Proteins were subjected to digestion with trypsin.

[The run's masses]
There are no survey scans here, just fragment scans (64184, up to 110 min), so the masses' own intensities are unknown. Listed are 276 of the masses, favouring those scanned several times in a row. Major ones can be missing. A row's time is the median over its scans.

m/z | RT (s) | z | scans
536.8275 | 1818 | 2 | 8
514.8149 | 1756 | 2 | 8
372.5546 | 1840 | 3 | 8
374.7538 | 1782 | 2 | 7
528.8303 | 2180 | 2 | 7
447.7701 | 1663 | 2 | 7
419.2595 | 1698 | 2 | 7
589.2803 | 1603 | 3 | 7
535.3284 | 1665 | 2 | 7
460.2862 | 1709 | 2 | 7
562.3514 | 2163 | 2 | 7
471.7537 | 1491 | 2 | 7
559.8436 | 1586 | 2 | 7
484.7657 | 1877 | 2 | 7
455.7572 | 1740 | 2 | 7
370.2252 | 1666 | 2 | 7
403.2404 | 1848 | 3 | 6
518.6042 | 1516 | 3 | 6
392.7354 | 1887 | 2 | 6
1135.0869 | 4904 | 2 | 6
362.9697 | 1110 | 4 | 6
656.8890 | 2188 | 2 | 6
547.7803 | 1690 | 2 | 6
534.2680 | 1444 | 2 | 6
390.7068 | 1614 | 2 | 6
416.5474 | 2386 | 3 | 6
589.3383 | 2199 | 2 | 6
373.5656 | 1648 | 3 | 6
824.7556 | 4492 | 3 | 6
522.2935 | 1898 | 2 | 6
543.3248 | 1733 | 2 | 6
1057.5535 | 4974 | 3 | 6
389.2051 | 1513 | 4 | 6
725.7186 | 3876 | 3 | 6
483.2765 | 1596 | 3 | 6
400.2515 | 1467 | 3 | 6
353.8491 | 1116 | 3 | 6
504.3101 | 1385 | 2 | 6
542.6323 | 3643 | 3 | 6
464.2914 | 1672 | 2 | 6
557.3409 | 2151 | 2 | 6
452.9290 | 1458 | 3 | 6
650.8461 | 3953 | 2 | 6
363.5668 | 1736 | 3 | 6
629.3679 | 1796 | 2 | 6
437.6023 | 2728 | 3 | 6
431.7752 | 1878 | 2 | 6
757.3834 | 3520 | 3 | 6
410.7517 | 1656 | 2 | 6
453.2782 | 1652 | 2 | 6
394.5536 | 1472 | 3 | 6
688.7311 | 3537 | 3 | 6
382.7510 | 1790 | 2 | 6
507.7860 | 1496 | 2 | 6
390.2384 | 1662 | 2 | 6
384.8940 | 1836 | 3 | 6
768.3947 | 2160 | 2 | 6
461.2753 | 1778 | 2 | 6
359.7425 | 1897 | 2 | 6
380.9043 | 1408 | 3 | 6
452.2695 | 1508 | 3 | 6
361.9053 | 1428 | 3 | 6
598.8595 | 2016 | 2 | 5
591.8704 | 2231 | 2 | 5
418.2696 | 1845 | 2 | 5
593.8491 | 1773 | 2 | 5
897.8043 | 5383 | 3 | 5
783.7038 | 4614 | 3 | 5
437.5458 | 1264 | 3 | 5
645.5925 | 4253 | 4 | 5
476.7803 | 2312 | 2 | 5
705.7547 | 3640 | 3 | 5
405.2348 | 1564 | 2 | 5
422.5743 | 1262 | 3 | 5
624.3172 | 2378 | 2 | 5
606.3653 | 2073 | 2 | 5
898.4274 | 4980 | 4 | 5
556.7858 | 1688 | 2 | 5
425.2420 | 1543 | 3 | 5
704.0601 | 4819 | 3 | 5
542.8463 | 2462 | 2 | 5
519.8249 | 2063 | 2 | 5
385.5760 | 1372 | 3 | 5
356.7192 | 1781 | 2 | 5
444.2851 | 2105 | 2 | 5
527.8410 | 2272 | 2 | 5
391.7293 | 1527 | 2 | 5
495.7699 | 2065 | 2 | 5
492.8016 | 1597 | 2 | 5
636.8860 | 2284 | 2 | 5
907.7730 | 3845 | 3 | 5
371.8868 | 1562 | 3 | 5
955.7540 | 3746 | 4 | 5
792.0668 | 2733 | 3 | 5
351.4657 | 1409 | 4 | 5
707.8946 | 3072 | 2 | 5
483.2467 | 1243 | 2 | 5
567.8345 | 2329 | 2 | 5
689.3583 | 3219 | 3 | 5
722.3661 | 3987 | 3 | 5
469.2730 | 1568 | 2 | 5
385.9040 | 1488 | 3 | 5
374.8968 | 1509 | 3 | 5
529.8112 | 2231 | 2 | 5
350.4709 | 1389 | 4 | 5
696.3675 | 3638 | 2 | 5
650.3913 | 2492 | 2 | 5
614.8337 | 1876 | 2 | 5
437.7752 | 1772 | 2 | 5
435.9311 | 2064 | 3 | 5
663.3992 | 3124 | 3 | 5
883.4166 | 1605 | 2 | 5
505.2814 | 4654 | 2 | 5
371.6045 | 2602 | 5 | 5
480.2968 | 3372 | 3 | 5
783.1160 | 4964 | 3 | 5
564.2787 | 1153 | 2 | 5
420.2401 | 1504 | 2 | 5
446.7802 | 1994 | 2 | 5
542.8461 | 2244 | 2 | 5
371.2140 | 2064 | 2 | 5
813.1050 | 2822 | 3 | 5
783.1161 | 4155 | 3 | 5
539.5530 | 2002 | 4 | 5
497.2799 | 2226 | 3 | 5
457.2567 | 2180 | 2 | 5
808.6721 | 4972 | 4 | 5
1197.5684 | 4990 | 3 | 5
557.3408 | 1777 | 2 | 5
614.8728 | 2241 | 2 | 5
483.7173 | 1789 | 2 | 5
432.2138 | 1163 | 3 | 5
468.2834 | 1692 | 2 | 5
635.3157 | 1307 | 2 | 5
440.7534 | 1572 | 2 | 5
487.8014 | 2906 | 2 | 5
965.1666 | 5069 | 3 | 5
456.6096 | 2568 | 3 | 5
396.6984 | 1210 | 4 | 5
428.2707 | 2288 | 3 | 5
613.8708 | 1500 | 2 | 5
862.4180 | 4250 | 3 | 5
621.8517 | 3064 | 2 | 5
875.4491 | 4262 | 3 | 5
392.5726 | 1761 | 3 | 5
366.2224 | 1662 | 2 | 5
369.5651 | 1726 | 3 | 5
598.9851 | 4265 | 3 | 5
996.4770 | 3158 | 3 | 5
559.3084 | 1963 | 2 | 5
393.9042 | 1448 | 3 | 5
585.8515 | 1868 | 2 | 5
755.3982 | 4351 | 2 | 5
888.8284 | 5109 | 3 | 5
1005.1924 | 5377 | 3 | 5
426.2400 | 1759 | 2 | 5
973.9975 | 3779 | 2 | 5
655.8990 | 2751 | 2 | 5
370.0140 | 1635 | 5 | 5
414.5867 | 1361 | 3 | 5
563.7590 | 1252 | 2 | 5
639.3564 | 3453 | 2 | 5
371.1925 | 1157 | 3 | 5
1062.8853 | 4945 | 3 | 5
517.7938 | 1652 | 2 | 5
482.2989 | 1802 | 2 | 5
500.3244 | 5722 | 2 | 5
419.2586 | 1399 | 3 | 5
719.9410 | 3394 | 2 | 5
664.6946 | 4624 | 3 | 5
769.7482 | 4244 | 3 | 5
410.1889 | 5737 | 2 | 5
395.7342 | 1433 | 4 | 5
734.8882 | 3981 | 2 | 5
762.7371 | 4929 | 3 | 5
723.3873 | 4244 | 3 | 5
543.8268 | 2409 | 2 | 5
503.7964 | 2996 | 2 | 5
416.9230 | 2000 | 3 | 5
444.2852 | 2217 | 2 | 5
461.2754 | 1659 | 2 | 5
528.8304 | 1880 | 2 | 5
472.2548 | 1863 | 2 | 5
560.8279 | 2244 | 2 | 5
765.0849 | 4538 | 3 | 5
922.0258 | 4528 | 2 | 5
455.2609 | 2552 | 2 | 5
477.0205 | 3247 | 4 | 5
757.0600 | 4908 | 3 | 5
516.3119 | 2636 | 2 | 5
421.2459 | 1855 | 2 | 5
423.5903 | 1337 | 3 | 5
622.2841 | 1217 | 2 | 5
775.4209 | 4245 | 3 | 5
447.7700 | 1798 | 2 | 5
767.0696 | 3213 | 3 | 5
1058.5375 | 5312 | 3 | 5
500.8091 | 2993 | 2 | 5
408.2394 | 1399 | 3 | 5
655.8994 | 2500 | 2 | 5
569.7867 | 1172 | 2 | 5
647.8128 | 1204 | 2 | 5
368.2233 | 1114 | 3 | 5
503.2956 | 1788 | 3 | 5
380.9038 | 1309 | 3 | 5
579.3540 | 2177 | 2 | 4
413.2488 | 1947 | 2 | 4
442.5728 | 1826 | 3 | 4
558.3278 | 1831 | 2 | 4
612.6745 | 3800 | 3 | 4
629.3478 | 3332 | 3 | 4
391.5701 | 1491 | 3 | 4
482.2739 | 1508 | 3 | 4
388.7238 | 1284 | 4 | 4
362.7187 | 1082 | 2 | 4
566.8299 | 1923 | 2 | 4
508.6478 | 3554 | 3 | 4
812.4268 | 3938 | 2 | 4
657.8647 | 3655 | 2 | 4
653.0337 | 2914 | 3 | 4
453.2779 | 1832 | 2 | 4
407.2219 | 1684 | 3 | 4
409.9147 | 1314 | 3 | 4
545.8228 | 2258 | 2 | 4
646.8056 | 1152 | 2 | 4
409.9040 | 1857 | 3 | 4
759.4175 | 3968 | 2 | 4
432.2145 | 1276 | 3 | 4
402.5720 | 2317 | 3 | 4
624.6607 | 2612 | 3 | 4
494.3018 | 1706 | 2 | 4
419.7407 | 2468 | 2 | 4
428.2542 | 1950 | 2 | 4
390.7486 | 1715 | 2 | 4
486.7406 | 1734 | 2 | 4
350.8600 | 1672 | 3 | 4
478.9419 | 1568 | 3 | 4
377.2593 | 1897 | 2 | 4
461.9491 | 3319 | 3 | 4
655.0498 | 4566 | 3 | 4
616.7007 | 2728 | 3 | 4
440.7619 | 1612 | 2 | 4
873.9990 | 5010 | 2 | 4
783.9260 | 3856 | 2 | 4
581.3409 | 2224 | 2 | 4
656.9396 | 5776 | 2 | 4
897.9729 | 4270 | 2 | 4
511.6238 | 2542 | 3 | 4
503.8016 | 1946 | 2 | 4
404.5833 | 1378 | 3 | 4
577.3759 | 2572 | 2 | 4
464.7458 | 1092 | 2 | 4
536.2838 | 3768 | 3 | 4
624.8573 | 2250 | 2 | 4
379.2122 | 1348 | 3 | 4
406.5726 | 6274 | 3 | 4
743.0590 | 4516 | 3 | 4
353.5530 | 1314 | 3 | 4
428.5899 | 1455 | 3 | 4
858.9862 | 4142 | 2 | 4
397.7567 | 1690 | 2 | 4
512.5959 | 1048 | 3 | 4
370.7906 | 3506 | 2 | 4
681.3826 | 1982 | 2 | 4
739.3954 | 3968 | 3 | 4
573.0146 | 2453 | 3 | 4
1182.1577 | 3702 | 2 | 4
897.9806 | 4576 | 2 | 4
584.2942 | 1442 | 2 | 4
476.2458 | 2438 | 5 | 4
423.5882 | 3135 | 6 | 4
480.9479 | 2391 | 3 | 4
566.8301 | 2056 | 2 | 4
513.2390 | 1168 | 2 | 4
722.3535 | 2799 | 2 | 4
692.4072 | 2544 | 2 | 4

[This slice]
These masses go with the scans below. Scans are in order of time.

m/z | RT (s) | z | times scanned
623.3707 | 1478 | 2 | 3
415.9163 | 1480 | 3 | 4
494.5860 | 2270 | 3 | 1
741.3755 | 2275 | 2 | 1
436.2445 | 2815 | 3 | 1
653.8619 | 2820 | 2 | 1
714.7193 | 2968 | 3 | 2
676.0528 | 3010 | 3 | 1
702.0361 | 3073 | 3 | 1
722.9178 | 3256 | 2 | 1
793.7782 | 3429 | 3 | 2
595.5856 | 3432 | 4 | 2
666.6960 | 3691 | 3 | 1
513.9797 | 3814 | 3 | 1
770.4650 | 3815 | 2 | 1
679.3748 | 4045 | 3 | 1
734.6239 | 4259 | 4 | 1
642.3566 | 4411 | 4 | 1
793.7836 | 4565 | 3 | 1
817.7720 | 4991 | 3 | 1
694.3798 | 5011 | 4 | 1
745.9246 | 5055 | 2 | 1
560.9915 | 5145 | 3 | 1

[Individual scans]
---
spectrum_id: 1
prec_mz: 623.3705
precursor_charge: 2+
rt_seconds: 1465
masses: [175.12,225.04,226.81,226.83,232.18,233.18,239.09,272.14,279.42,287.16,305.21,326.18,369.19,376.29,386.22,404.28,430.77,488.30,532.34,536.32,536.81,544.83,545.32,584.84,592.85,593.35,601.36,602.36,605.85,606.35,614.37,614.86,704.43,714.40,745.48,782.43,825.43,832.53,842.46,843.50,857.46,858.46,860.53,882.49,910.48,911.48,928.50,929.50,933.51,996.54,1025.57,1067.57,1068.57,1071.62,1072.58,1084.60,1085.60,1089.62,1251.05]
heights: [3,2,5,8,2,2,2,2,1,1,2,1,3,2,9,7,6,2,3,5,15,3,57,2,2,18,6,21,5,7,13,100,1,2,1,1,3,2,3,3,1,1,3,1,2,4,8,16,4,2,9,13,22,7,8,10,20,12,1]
ID: (+304.21)-VQTARPNR
Confidence in the match: highly likely, 95%
Interpreted peaks: 614.86 -> precursor-17(2+), 614.37 -> precursor-18(2+), 386.22 -> y(3), 404.28 -> b(1), 1071.62 -> b(7), 430.77 -> b(5)(2+), 536.32 -> b(7)(2+), 175.12 -> y(1), 369.19 -> y(3)-17, 532.34 -> b(2), 860.53 -> b(5), 843.50 -> b(5)-17, 842.46 -> y(7), 825.43 -> y(7)-17, 832.53 -> a(5), 305.21 -> whole tag, 376.29 -> a(1), 714.40 -> y(6), 272.14 -> y(2)-17, 704.43 -> b(4)

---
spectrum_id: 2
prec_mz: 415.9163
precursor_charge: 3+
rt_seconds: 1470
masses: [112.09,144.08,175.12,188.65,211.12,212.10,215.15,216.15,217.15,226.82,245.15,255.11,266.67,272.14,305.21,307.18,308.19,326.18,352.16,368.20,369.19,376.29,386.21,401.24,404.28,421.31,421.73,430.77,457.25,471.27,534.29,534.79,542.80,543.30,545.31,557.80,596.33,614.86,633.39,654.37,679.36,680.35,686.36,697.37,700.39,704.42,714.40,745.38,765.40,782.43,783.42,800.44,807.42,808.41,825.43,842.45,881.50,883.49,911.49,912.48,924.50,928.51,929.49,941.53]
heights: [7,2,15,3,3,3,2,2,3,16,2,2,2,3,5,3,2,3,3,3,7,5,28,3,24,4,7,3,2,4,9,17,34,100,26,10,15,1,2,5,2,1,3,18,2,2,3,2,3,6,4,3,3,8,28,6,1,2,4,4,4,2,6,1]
Same neutral mass as scan 1, in a different charge state and at about the same time. The peaks in common include that scan's b(1), b(4), b(5)(2+), y(1), y(3), y(6) and y(7).
ID: (+304.21)-VQTARPNR
Confidence in the match: almost certain, 99%
Interpreted peaks: 386.21 -> y(3), 825.43 -> y(7)-17, 404.28 -> b(1), 697.37 -> y(6)-17, 175.12 -> y(1), 596.33 -> y(5)-17, 369.19 -> y(3)-17, 421.73 -> y(7)(2+), 112.09 -> Imm-R-17, 842.45 -> y(7), 376.29 -> a(1), 305.21 -> whole tag, 307.18 -> y(5)(2+), 430.77 -> b(5)(2+), 714.40 -> y(6), 368.20 -> y(3)-18, 272.14 -> y(2)-17, 457.25 -> int QTAR, 633.39 -> b(3), 704.42 -> b(4)

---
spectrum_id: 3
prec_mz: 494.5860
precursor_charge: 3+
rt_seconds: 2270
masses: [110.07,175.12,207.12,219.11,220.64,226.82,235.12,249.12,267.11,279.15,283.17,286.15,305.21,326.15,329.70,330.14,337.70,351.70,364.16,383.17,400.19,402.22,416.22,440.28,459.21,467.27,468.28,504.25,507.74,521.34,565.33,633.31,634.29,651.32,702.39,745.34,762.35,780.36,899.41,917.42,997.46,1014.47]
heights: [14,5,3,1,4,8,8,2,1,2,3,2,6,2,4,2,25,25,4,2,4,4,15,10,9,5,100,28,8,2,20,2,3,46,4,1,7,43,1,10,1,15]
ID: (+304.21)-YPHEFSGGQR
Confidence in the match: almost certain, 99%
Interpreted peaks: 468.28 -> b(1), 651.32 -> y(6), 780.36 -> y(7), 504.25 -> y(5), 351.70 -> b(3)(2+), 565.33 -> b(2), 416.22 -> b(4)(2+), 1014.47 -> y(9), 110.07 -> Imm-H, 440.28 -> a(1), 917.42 -> y(8), 459.21 -> y(8)(2+), 507.74 -> y(9)(2+), 235.12 -> int PH, 762.35 -> y(7)-18, 305.21 -> whole tag, 175.12 -> y(1), 364.16 -> int PHE, 400.19 -> y(4)-17, 702.39 -> b(3), 634.29 -> y(6)-17, 207.12 -> int PH-28, 286.15 -> y(2)-17, 330.14 -> int SGGQ, 633.31 -> y(6)-18, 267.11 -> int HE, 899.41 -> y(8)-18, 997.46 -> y(9)-17

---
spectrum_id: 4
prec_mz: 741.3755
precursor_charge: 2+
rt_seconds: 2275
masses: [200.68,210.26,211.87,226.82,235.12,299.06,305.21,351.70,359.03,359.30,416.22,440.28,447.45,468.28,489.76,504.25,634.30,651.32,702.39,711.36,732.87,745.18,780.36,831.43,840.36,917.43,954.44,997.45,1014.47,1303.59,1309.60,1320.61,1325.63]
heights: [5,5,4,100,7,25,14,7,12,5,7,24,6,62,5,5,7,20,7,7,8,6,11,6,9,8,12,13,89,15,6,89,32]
Same neutral mass as scan 3, in a different charge state and at about the same time. Shared peaks include that scan's b(1), b(3), y(5), y(6), y(7), y(8) and y(9).
ID: (+304.21)-YPHEFSGGQR
Confidence in the match: almost certain, 99%
Interpreted peaks: 1014.47 -> y(9), 468.28 -> b(1), 440.28 -> a(1), 651.32 -> y(6), 305.21 -> whole tag, 997.45 -> y(9)-17, 780.36 -> y(7), 732.87 -> precursor-17(2+), 917.43 -> y(8), 235.12 -> int PH, 702.39 -> b(3), 634.30 -> y(6)-17, 831.43 -> b(4), 504.25 -> y(5), 489.76 -> b(5)(2+)

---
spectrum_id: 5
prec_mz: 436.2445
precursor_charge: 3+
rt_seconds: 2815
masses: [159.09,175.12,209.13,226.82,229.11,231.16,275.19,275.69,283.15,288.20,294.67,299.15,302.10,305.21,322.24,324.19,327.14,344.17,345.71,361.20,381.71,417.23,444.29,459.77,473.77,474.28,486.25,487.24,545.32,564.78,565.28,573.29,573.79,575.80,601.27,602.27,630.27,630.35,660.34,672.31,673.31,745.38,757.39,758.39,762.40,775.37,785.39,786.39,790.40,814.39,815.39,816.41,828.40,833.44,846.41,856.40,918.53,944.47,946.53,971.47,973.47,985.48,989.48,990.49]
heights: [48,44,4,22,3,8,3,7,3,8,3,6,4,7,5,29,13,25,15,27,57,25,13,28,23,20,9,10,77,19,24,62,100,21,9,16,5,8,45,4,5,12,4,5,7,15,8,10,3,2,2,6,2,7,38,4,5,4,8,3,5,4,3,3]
ID: (+304.21)-RADDALWR
Confidence in the match: almost certain, 99%
Interpreted peaks: 545.32 -> y(4), 381.71 -> b(4)(2+), 159.09 -> Imm-W, 660.34 -> y(5), 175.12 -> y(1), 846.41 -> y(7), 324.19 -> b(3)(2+), 361.20 -> y(2), 417.23 -> b(5)(2+), 344.17 -> y(2)-17, 473.77 -> b(6)(2+), 474.28 -> y(3), 775.37 -> y(6), 745.38 -> b(4)-17, 630.35 -> b(3)-17, 231.16 -> b(1)(2+), 946.53 -> b(6), 305.21 -> whole tag, 833.44 -> b(5), 762.40 -> b(4), 816.41 -> b(5)-17, 918.53 -> a(6), 302.10 -> int ADD, 828.40 -> y(7)-18

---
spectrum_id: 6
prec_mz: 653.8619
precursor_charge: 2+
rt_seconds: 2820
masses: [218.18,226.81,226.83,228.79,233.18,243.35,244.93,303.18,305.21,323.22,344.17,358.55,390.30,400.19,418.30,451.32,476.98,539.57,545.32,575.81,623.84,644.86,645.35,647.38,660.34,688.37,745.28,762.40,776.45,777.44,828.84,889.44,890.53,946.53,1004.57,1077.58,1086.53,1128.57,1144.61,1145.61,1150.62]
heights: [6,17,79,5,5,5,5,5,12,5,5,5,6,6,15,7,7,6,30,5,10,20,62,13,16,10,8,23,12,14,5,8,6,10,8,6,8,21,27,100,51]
Same neutral mass as scan 5, at another charge and at about the same time. The peaks in common include that scan's b(4), b(6), y(4) and y(5).
ID: (+304.21)-RADDALWR
Confidence in the match: highly likely, 90%
Interpreted peaks: 645.35 -> precursor-17(2+), 545.32 -> y(4), 762.40 -> b(4), 644.86 -> precursor-18(2+), 660.34 -> y(5), 647.38 -> b(3), 305.21 -> whole tag, 946.53 -> b(6), 344.17 -> y(2)-17

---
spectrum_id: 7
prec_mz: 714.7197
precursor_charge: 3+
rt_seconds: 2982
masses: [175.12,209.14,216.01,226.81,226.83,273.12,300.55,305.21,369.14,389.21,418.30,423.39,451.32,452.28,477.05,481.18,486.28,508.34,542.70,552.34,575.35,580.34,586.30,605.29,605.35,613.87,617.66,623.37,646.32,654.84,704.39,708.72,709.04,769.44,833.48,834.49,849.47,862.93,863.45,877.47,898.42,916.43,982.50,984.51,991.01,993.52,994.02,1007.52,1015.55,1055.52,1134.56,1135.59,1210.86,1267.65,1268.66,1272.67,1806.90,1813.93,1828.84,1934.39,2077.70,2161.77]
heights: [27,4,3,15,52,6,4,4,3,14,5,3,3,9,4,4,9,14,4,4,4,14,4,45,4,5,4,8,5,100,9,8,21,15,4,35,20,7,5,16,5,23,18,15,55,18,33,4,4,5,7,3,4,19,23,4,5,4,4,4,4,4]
ID: (+304.21)-LTVTDHVRPVDSEVDR
Confidence in the match: highly likely, 90%
Interpreted peaks: 654.84 -> y(11)(2+), 605.29 -> y(5), 834.49 -> b(5), 175.12 -> y(1), 916.43 -> y(8), 709.04 -> precursor-17(3+), 877.47 -> b(13)(2+), 984.51 -> b(15)(2+), 769.44 -> b(11)(2+), 389.21 -> y(3), 486.28 -> b(6)(2+), 708.72 -> precursor-18(3+), 862.93 -> y(15)(2+), 273.12 -> y(2)-17, 898.42 -> y(8)-18, 418.30 -> b(1), 646.32 -> y(11)-17(2+), 1055.52 -> y(9)-17, 613.87 -> b(8)(2+), 586.30 -> y(10)(2+), 605.35 -> b(8)-17(2+), 305.21 -> whole tag

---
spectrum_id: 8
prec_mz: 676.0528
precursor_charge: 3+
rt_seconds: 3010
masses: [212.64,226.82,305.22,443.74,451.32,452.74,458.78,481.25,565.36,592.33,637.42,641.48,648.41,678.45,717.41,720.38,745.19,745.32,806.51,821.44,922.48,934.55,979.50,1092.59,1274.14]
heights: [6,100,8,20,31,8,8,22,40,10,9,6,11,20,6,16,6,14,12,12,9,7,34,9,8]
ID: (+304.21)-SAEQTTGIQQINK(+304.21)
Confidence in the match: almost certain, 99%
Interpreted peaks: 565.36 -> y(2), 979.50 -> b(7), 451.32 -> y(1), 678.45 -> y(3), 720.38 -> b(4), 806.51 -> y(4), 821.44 -> b(5), 592.33 -> b(3), 1092.59 -> b(8), 922.48 -> b(6), 305.22 -> whole tag

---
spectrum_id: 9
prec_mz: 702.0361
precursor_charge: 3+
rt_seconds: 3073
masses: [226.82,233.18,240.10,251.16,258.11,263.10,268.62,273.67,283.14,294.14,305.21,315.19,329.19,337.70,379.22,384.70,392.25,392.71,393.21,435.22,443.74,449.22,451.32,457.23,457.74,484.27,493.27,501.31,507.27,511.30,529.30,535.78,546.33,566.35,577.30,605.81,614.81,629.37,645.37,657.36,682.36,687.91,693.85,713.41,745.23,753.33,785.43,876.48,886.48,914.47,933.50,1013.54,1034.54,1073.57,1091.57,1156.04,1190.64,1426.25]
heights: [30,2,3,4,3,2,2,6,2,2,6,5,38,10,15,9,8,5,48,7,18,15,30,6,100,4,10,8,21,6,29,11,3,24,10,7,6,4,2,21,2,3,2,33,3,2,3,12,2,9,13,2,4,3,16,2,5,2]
ID: (+304.21)-SHQQEVGTGYFDK(+304.21)
Confidence in the match: almost certain, 99%
Interpreted peaks: 457.74 -> b(5)(2+), 393.21 -> b(4)(2+), 329.19 -> b(3)(2+), 713.41 -> y(3), 451.32 -> y(1), 529.30 -> b(2), 566.35 -> y(2), 657.36 -> b(3), 507.27 -> b(6)(2+), 1091.57 -> y(7), 449.22 -> b(5)-17(2+), 933.50 -> y(5), 876.48 -> y(4), 535.78 -> b(7)(2+), 577.30 -> b(8)-18(2+), 914.47 -> b(5), 384.70 -> b(4)-17(2+), 501.31 -> a(2), 392.25 -> b(1), 605.81 -> b(9)-18(2+), 614.81 -> b(9)(2+), 511.30 -> b(2)-18, 305.21 -> whole tag, 1190.64 -> y(8), 1034.54 -> y(6), 629.37 -> a(3), 258.11 -> int QE, 1073.57 -> y(7)-18, 785.43 -> b(4), 240.10 -> int QE-18, 1013.54 -> b(6), 263.10 -> int FD

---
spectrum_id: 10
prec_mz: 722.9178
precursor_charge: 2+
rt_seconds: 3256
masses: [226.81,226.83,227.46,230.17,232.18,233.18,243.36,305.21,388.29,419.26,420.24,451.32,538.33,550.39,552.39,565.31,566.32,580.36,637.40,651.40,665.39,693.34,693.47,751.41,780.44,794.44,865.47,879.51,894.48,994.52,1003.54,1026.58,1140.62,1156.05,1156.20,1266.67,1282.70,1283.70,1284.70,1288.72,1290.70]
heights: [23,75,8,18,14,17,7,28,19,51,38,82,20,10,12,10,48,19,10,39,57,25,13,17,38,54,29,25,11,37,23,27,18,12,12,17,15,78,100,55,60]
ID: (+304.21)-NFVEAEK(+304.21)
Confidence in the match: almost certain, 99%
Interpreted peaks: 451.32 -> y(1), 665.39 -> b(3), 794.44 -> b(4), 419.26 -> b(1), 566.32 -> b(2), 651.40 -> y(3), 780.44 -> y(4), 994.52 -> b(6), 865.47 -> b(5), 305.21 -> whole tag, 1026.58 -> y(6), 879.51 -> y(5), 538.33 -> a(2), 580.36 -> y(2), 637.40 -> a(3)

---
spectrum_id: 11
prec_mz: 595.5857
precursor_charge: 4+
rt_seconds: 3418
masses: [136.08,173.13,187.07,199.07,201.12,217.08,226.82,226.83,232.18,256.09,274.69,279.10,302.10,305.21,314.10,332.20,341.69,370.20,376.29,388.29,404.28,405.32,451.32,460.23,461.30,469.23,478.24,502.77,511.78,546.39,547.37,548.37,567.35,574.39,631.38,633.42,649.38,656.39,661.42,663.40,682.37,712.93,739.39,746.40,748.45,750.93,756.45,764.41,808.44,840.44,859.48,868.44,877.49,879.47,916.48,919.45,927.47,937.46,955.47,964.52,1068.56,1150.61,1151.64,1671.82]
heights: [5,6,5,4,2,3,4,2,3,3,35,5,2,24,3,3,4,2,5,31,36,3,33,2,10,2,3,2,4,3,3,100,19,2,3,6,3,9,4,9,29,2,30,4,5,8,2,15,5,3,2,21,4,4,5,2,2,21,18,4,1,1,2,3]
ID: (+304.21)-VYDGESLK(+304.21)DTDPK(+304.21)
Confidence in the match: almost certain, 99%
Interpreted peaks: 548.37 -> y(2), 404.28 -> b(1), 274.69 -> y(2)(2+), 451.32 -> y(1), 739.39 -> b(4), 682.37 -> b(3), 305.21 -> whole tag, 868.44 -> b(5), 937.46 -> b(6)-18, 567.35 -> b(2), 955.47 -> b(6), 764.41 -> int K(+304.21)DTD, 663.40 -> y(3), 656.39 -> y(6)(2+), 750.93 -> b(8)(2+), 633.42 -> int SLK(+304.21), 173.13 -> int SL-28, 748.45 -> int SLK(+304.21)D, 376.29 -> a(1), 187.07 -> int GE, 808.44 -> b(9)(2+), 279.10 -> int YD, 136.08 -> Imm-Y, 916.48 -> b(11)(2+), 879.47 -> y(5), 199.07 -> int ES-18, 661.42 -> int LK(+304.21)D, 546.39 -> int LK(+304.21), 217.08 -> int ES, 631.38 -> int K(+304.21)DT-18, 332.20 -> y(3)(2+), 840.44 -> a(5), 649.38 -> int K(+304.21)DT, 927.47 -> a(6), 756.45 -> y(8)(2+), 712.93 -> y(7)(2+), 302.10 -> int DGE, 201.12 -> int SL, 1068.56 -> b(7)

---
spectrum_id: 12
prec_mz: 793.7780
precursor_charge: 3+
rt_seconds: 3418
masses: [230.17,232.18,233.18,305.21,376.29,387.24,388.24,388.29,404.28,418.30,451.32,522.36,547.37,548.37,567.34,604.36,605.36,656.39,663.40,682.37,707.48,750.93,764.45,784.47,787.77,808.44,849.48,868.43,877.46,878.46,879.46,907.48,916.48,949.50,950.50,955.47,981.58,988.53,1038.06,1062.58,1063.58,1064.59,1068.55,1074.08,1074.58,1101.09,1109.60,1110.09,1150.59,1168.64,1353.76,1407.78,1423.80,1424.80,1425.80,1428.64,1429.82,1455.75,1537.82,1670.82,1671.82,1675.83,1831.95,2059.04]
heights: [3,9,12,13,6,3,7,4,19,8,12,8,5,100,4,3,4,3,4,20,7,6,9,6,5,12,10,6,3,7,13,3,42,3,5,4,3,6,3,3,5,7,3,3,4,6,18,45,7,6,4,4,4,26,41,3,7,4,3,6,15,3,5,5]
The same neutral mass as scan 11, at another charge and at about the same time. The peaks in common include scan 11's b(7), b(8)(2+), b(9)(2+), b(11)(2+), y(1), y(2), y(3) and y(6)(2+).
ID: (+304.21)-VYDGESLK(+304.21)DTDPK(+304.21)
Confidence in the match: almost certain, 99%
Interpreted peaks: 548.37 -> y(2), 916.48 -> b(11)(2+), 682.37 -> b(3), 404.28 -> b(1), 305.21 -> whole tag, 808.44 -> b(9)(2+), 451.32 -> y(1), 849.48 -> y(10)(2+), 764.45 -> y(4), 868.43 -> b(5), 988.53 -> y(12)(2+), 750.93 -> b(8)(2+), 376.29 -> a(1), 787.77 -> precursor-18(3+), 1831.95 -> b(11), 955.47 -> b(6), 567.34 -> b(2), 663.40 -> y(3), 1068.55 -> b(7), 656.39 -> y(6)(2+), 907.48 -> b(11)-18(2+)

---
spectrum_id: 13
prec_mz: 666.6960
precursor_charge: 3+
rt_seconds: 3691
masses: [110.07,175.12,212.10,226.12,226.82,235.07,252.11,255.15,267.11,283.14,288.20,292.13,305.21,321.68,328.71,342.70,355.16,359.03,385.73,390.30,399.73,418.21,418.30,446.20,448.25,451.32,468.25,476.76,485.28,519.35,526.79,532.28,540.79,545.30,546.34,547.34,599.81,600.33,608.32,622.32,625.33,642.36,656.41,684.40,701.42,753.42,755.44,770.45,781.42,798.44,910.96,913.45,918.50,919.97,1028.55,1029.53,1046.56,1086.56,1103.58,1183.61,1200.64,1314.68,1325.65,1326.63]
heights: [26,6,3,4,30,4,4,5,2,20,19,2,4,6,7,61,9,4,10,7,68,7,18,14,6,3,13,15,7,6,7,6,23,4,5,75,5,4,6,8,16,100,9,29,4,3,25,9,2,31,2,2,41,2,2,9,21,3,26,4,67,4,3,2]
ID: (+304.21)-LEHNPGQYIPQELR
Confidence in the match: almost certain, 99%
Interpreted peaks: 642.36 -> y(5), 547.34 -> b(2), 399.73 -> b(4)(2+), 1200.64 -> y(10), 342.70 -> b(3)(2+), 918.50 -> y(7), 798.44 -> b(4), 684.40 -> b(3), 1103.58 -> y(9), 110.07 -> Imm-H, 755.44 -> y(6), 540.79 -> b(7)(2+), 1046.56 -> y(8), 283.14 -> int PGQ, 288.20 -> y(2), 418.30 -> b(1), 625.33 -> y(5)-17, 476.76 -> b(6)(2+), 446.20 -> int PGQY, 468.25 -> b(6)-17(2+), 656.41 -> a(3), 770.45 -> a(4), 355.16 -> int PQE, 1029.53 -> y(8)-17, 622.32 -> b(8)(2+), 390.30 -> a(1), 532.28 -> b(7)-17(2+), 321.68 -> y(5)(2+), 448.25 -> b(5)(2+), 175.12 -> y(1), 519.35 -> a(2), 1183.61 -> y(10)-17, 545.30 -> y(4), 305.21 -> whole tag, 1314.68 -> y(11), 226.12 -> int PQ, 252.11 -> int HN, 212.10 -> int NP, 1086.56 -> y(9)-17, 781.42 -> b(4)-17, 267.11 -> int EH, 1028.55 -> y(8)-18, 292.13 -> int QY

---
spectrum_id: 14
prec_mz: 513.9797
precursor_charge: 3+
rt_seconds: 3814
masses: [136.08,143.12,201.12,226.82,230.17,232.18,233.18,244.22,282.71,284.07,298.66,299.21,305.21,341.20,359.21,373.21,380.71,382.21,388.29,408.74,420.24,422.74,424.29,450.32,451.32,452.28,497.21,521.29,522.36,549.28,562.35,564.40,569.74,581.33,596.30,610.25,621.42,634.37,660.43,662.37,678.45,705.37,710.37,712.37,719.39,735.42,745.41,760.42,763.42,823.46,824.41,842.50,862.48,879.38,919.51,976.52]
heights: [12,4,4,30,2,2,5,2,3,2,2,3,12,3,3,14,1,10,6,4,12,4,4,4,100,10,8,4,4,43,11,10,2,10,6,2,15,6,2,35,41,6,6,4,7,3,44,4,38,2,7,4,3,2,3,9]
ID: (+304.21)-DELTVGGIK(+304.21)
Confidence in the match: almost certain, 99%
Interpreted peaks: 451.32 -> y(1), 745.41 -> b(4)-18, 549.28 -> b(2), 678.45 -> y(4), 763.42 -> b(4), 662.37 -> b(3), 621.42 -> y(3), 305.21 -> whole tag, 420.24 -> b(1), 564.40 -> y(2), 976.52 -> b(7), 634.37 -> a(3), 201.12 -> int TV, 521.29 -> a(2), 919.51 -> b(6), 735.42 -> a(4), 862.48 -> b(5), 282.71 -> y(2)(2+)

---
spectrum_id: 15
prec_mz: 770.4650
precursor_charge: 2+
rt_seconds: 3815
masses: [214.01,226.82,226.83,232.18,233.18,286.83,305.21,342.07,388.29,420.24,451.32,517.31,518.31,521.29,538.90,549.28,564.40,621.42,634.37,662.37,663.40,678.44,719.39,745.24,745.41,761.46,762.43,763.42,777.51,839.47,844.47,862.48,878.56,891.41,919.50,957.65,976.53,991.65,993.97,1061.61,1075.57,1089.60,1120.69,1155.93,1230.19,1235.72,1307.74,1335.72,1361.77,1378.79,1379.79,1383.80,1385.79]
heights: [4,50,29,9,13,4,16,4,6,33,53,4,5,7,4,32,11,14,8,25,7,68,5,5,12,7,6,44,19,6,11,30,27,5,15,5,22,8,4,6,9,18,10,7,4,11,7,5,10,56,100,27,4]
Same neutral mass as scan 14, in a different charge state and at about the same time. The peaks in common include scan 14's b(4), b(5), b(6), b(7), y(1), y(2), y(3) and y(4).
ID: (+304.21)-DELTVGGIK(+304.21)
Confidence in the match: almost certain, 99%
Interpreted peaks: 678.44 -> y(4), 451.32 -> y(1), 763.42 -> b(4), 420.24 -> b(1), 549.28 -> b(2), 862.48 -> b(5), 878.56 -> y(6), 662.37 -> b(3), 976.53 -> b(7), 777.51 -> y(5), 1089.60 -> b(8), 305.21 -> whole tag, 919.50 -> b(6), 621.42 -> y(3), 745.41 -> b(4)-18, 844.47 -> b(5)-18, 564.40 -> y(2), 1120.69 -> y(8), 634.37 -> a(3), 991.65 -> y(7), 761.46 -> precursor-18(2+), 521.29 -> a(2), 1061.61 -> a(8)

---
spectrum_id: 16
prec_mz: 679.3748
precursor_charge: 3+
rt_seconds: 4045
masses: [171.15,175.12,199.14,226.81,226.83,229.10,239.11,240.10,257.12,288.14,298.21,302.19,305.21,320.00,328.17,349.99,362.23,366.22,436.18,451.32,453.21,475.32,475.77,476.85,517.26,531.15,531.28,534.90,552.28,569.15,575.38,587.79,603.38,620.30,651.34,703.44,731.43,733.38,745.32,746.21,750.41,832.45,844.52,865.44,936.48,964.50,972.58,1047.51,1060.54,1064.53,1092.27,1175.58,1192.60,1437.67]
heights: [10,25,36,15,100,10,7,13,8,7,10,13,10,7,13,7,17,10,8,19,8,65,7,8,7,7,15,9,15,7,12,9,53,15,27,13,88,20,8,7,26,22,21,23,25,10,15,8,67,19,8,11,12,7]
ID: (+304.21)-GLQQIQQADVVVYDR
Confidence in the match: almost certain, 99%
Interpreted peaks: 731.43 -> b(4), 475.32 -> b(2), 603.38 -> b(3), 199.14 -> int VV, 651.34 -> y(5), 750.41 -> y(6), 175.12 -> y(1), 936.48 -> y(8), 865.44 -> y(7), 844.52 -> b(5), 733.38 -> y(6)-17, 1064.53 -> y(9), 362.23 -> b(1), 552.28 -> y(4), 972.58 -> b(6), 703.44 -> a(4), 575.38 -> a(3), 1192.60 -> y(10), 1175.58 -> y(10)-17, 171.15 -> int VV-28, 305.21 -> whole tag, 298.21 -> int VVV, 587.79 -> y(10)-18(2+), 1047.51 -> y(9)-17, 436.18 -> y(3)-17, 453.21 -> y(3), 257.12 -> int QQ

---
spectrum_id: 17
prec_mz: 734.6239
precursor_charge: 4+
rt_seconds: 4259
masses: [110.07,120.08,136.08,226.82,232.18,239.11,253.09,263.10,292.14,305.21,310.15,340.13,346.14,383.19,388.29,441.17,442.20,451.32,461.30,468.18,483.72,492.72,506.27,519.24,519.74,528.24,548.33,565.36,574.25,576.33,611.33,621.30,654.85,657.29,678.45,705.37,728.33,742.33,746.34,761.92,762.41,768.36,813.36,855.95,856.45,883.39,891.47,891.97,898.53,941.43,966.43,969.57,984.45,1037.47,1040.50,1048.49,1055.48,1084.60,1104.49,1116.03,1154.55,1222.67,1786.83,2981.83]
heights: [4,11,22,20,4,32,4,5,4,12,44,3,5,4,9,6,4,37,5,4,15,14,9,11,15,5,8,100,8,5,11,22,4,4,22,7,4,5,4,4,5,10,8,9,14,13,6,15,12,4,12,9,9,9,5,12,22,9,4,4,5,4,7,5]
ID: THAPVDFDTAVASTITSHDAGYINK(+304.21)
Confidence in the match: almost certain, 99%
Interpreted peaks: 565.36 -> y(2), 310.15 -> b(3), 451.32 -> y(1), 239.11 -> b(2), 621.30 -> b(6), 136.08 -> Imm-Y, 678.45 -> y(3), 1055.48 -> b(10), 483.72 -> b(9)-18(2+), 492.72 -> b(9)(2+), 856.45 -> y(13)(2+) 13C, 883.39 -> b(8), 305.21 -> whole tag, 966.43 -> b(9)-18, 898.53 -> y(5), 120.08 -> Imm-F, 611.33 -> y(8)(2+), 519.24 -> b(10)-18(2+), 768.36 -> b(7), 984.45 -> b(9), 969.57 -> y(6), 506.27 -> b(5), 1084.60 -> y(7), 855.95 -> y(13)(2+), 1037.47 -> b(10)-18, 548.33 -> y(2)-17, 574.25 -> int PVDFD, 705.37 -> y(10)(2+), 891.47 -> y(14)(2+), 441.17 -> int TSHD, 1154.55 -> b(11), 762.41 -> y(11)(2+) 13C, 528.24 -> b(10)(2+), 263.10 -> int DF, 110.07 -> Imm-H, 442.20 -> b(8)(2+), 761.92 -> y(11)(2+), 654.85 -> y(9)(2+), 383.19 -> int APVD, 292.14 -> b(3)-18, 253.09 -> int HD, 340.13 -> int SHD

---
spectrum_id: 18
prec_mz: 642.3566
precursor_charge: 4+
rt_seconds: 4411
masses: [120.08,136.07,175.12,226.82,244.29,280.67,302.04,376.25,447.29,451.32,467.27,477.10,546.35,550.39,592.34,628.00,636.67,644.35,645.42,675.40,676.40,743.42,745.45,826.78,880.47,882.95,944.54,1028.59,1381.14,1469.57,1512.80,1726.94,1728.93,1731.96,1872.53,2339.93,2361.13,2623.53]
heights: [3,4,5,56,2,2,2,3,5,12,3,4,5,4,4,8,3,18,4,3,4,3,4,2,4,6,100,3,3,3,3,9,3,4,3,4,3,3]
ID: unknown

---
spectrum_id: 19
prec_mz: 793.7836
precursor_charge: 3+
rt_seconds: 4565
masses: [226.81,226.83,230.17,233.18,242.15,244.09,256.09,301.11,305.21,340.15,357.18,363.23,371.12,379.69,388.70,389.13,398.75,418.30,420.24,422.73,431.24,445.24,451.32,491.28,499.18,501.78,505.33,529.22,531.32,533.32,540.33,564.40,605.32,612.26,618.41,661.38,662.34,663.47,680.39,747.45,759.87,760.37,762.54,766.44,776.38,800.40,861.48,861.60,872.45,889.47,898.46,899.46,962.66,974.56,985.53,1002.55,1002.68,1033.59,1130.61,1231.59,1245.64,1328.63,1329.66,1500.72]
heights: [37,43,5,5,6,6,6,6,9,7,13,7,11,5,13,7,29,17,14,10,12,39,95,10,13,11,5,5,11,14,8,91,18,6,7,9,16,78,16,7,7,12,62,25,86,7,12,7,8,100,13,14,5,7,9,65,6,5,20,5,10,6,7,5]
ID: (+304.21)-DANGNILQDGDTVVVIK(+304.21)
Confidence in the match: almost certain, 99%
Interpreted peaks: 889.47 -> b(6), 451.32 -> y(1), 564.40 -> y(2), 776.38 -> b(5), 663.47 -> y(3), 1002.55 -> b(7), 762.54 -> y(4), 1130.61 -> b(8), 605.32 -> b(3), 680.39 -> y(10)-18(2+), 662.34 -> b(4), 420.24 -> b(1), 357.18 -> int LQD, 861.48 -> a(6), 491.28 -> b(2), 1245.64 -> b(9), 305.21 -> whole tag, 985.53 -> b(7)-17, 861.60 -> y(5), 389.13 -> int DGDT, 974.56 -> a(7), 301.11 -> int QDG, 244.09 -> int QD, 242.15 -> int LQ, 962.66 -> y(6), 1500.72 -> b(12)-18

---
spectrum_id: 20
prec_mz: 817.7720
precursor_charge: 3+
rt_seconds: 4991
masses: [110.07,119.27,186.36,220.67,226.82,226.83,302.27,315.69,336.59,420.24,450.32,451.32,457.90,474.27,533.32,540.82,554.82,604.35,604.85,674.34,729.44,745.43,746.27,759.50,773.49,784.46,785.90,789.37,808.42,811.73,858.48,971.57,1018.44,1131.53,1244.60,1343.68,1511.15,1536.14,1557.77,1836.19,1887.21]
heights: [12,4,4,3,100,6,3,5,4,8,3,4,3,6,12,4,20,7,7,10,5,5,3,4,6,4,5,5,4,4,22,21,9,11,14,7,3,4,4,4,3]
ID: (+304.21)-N(+0.98)IPVELHVLLNDDAETPTR
Confidence in the match: almost certain, 99%
Interpreted peaks: 858.48 -> b(5), 971.57 -> b(6), 554.82 -> b(7)(2+), 1244.60 -> y(11), 533.32 -> b(2), 110.07 -> Imm-H, 1131.53 -> y(10), 674.34 -> y(6), 1018.44 -> y(9), 420.24 -> b(1), 604.85 -> b(8)(2+) 13C, 604.35 -> b(8)(2+), 1343.68 -> y(12), 474.27 -> y(4), 729.44 -> b(4), 789.37 -> y(7)

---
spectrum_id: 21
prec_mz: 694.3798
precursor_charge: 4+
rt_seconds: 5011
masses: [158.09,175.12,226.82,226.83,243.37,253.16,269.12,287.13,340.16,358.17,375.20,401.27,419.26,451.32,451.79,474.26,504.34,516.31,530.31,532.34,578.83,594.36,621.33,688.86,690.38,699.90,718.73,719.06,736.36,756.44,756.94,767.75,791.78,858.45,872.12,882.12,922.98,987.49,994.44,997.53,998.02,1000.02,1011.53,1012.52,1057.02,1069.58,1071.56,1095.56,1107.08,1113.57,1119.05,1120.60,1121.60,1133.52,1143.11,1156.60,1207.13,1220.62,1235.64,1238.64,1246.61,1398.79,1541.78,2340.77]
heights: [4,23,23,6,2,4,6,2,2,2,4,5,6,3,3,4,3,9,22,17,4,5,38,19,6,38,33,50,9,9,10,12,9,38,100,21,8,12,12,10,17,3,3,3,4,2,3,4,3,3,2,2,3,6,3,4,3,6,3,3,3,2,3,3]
ID: (+304.21)-NLLREEPLEILREEDFVAER
Confidence in the match: almost certain, 99%
Interpreted peaks: 719.06 -> b(15)(3+) 13C, 858.45 -> y(14)(2+), 621.33 -> y(5), 699.90 -> b(9)(2+), 718.73 -> b(15)(3+), 175.12 -> y(1), 530.31 -> b(6)(2+), 688.86 -> y(11)(2+), 532.34 -> b(2), 987.49 -> y(16)(2+), 994.44 -> y(8), 767.75 -> b(16)(3+), 756.94 -> b(10)(2+) 13C, 756.44 -> b(10)(2+), 736.36 -> y(6), 922.98 -> y(15)(2+), 419.26 -> b(1), 1133.52 -> y(9)-17, 594.36 -> b(12)(3+), 401.27 -> b(4)(2+), 474.26 -> y(4), 1057.02 -> y(17)-17(2+), 158.09 -> y(1)-17, 578.83 -> b(7)(2+), 375.20 -> y(3), 1246.61 -> y(10)-17, 1113.57 -> y(18)-17(2+), 504.34 -> a(2), 358.17 -> y(3)-17, 1398.79 -> b(9), 287.13 -> y(2)-17

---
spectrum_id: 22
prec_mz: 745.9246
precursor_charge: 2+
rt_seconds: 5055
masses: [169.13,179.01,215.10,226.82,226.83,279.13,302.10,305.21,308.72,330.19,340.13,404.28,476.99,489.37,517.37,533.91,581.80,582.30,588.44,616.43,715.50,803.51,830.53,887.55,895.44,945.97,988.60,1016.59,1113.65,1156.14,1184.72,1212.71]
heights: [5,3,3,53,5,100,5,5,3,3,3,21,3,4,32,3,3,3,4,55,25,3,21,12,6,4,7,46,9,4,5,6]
ID: (+304.21)-VLVVDGEPVPY
Confidence in the match: almost certain, 99%
Interpreted peaks: 279.13 -> y(2), 616.43 -> b(3), 1016.59 -> b(7), 517.37 -> b(2), 715.50 -> b(4), 404.28 -> b(1), 830.53 -> b(5), 887.55 -> b(6), 1113.65 -> b(8), 988.60 -> a(7), 1212.71 -> b(9), 305.21 -> whole tag, 1184.72 -> a(9), 302.10 -> int DGE, 489.37 -> a(2), 588.44 -> a(3), 215.10 -> int VD

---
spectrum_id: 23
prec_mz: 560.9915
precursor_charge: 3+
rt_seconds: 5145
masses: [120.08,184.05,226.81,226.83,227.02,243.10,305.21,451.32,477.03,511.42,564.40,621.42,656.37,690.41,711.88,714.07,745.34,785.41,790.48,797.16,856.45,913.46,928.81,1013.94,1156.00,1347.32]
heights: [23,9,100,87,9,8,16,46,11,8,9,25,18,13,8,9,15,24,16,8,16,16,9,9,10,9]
ID: (+304.21)-FFGEAGFGLK(+304.21)
Confidence in the match: almost certain, 99%
Interpreted peaks: 451.32 -> y(1), 621.42 -> y(3), 785.41 -> b(4), 120.08 -> Imm-F, 656.37 -> b(3), 913.46 -> b(6), 856.45 -> b(5), 305.21 -> whole tag, 564.40 -> y(2)

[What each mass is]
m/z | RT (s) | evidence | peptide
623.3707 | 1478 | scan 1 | (+304.21)-VQTARPNR
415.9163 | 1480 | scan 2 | (+304.21)-VQTARPNR
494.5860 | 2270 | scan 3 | (+304.21)-YPHEFSGGQR
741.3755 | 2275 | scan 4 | (+304.21)-YPHEFSGGQR
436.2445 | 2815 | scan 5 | (+304.21)-RADDALWR
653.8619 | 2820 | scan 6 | (+304.21)-RADDALWR
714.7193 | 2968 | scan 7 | (+304.21)-LTVTDHVRPVDSEVDR
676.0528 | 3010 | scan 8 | (+304.21)-SAEQTTGIQQINK(+304.21)
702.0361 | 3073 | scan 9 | (+304.21)-SHQQEVGTGYFDK(+304.21)
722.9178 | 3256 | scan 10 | (+304.21)-NFVEAEK(+304.21)
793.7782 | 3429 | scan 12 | (+304.21)-VYDGESLK(+304.21)DTDPK(+304.21)
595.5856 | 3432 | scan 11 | (+304.21)-VYDGESLK(+304.21)DTDPK(+304.21)
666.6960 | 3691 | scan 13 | (+304.21)-LEHNPGQYIPQELR
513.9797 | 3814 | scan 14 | (+304.21)-DELTVGGIK(+304.21)
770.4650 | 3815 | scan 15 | (+304.21)-DELTVGGIK(+304.21)
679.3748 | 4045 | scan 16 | (+304.21)-GLQQIQQADVVVYDR
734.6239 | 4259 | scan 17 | THAPVDFDTAVASTITSHDAGYINK(+304.21)
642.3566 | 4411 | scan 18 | unknown
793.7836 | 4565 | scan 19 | (+304.21)-DANGNILQDGDTVVVIK(+304.21)
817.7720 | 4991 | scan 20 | (+304.21)-N(+0.98)IPVELHVLLNDDAETPTR
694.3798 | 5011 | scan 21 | (+304.21)-NLLREEPLEILREEDFVAER
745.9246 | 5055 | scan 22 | (+304.21)-VLVVDGEPVPY
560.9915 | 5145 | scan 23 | (+304.21)-FFGEAGFGLK(+304.21)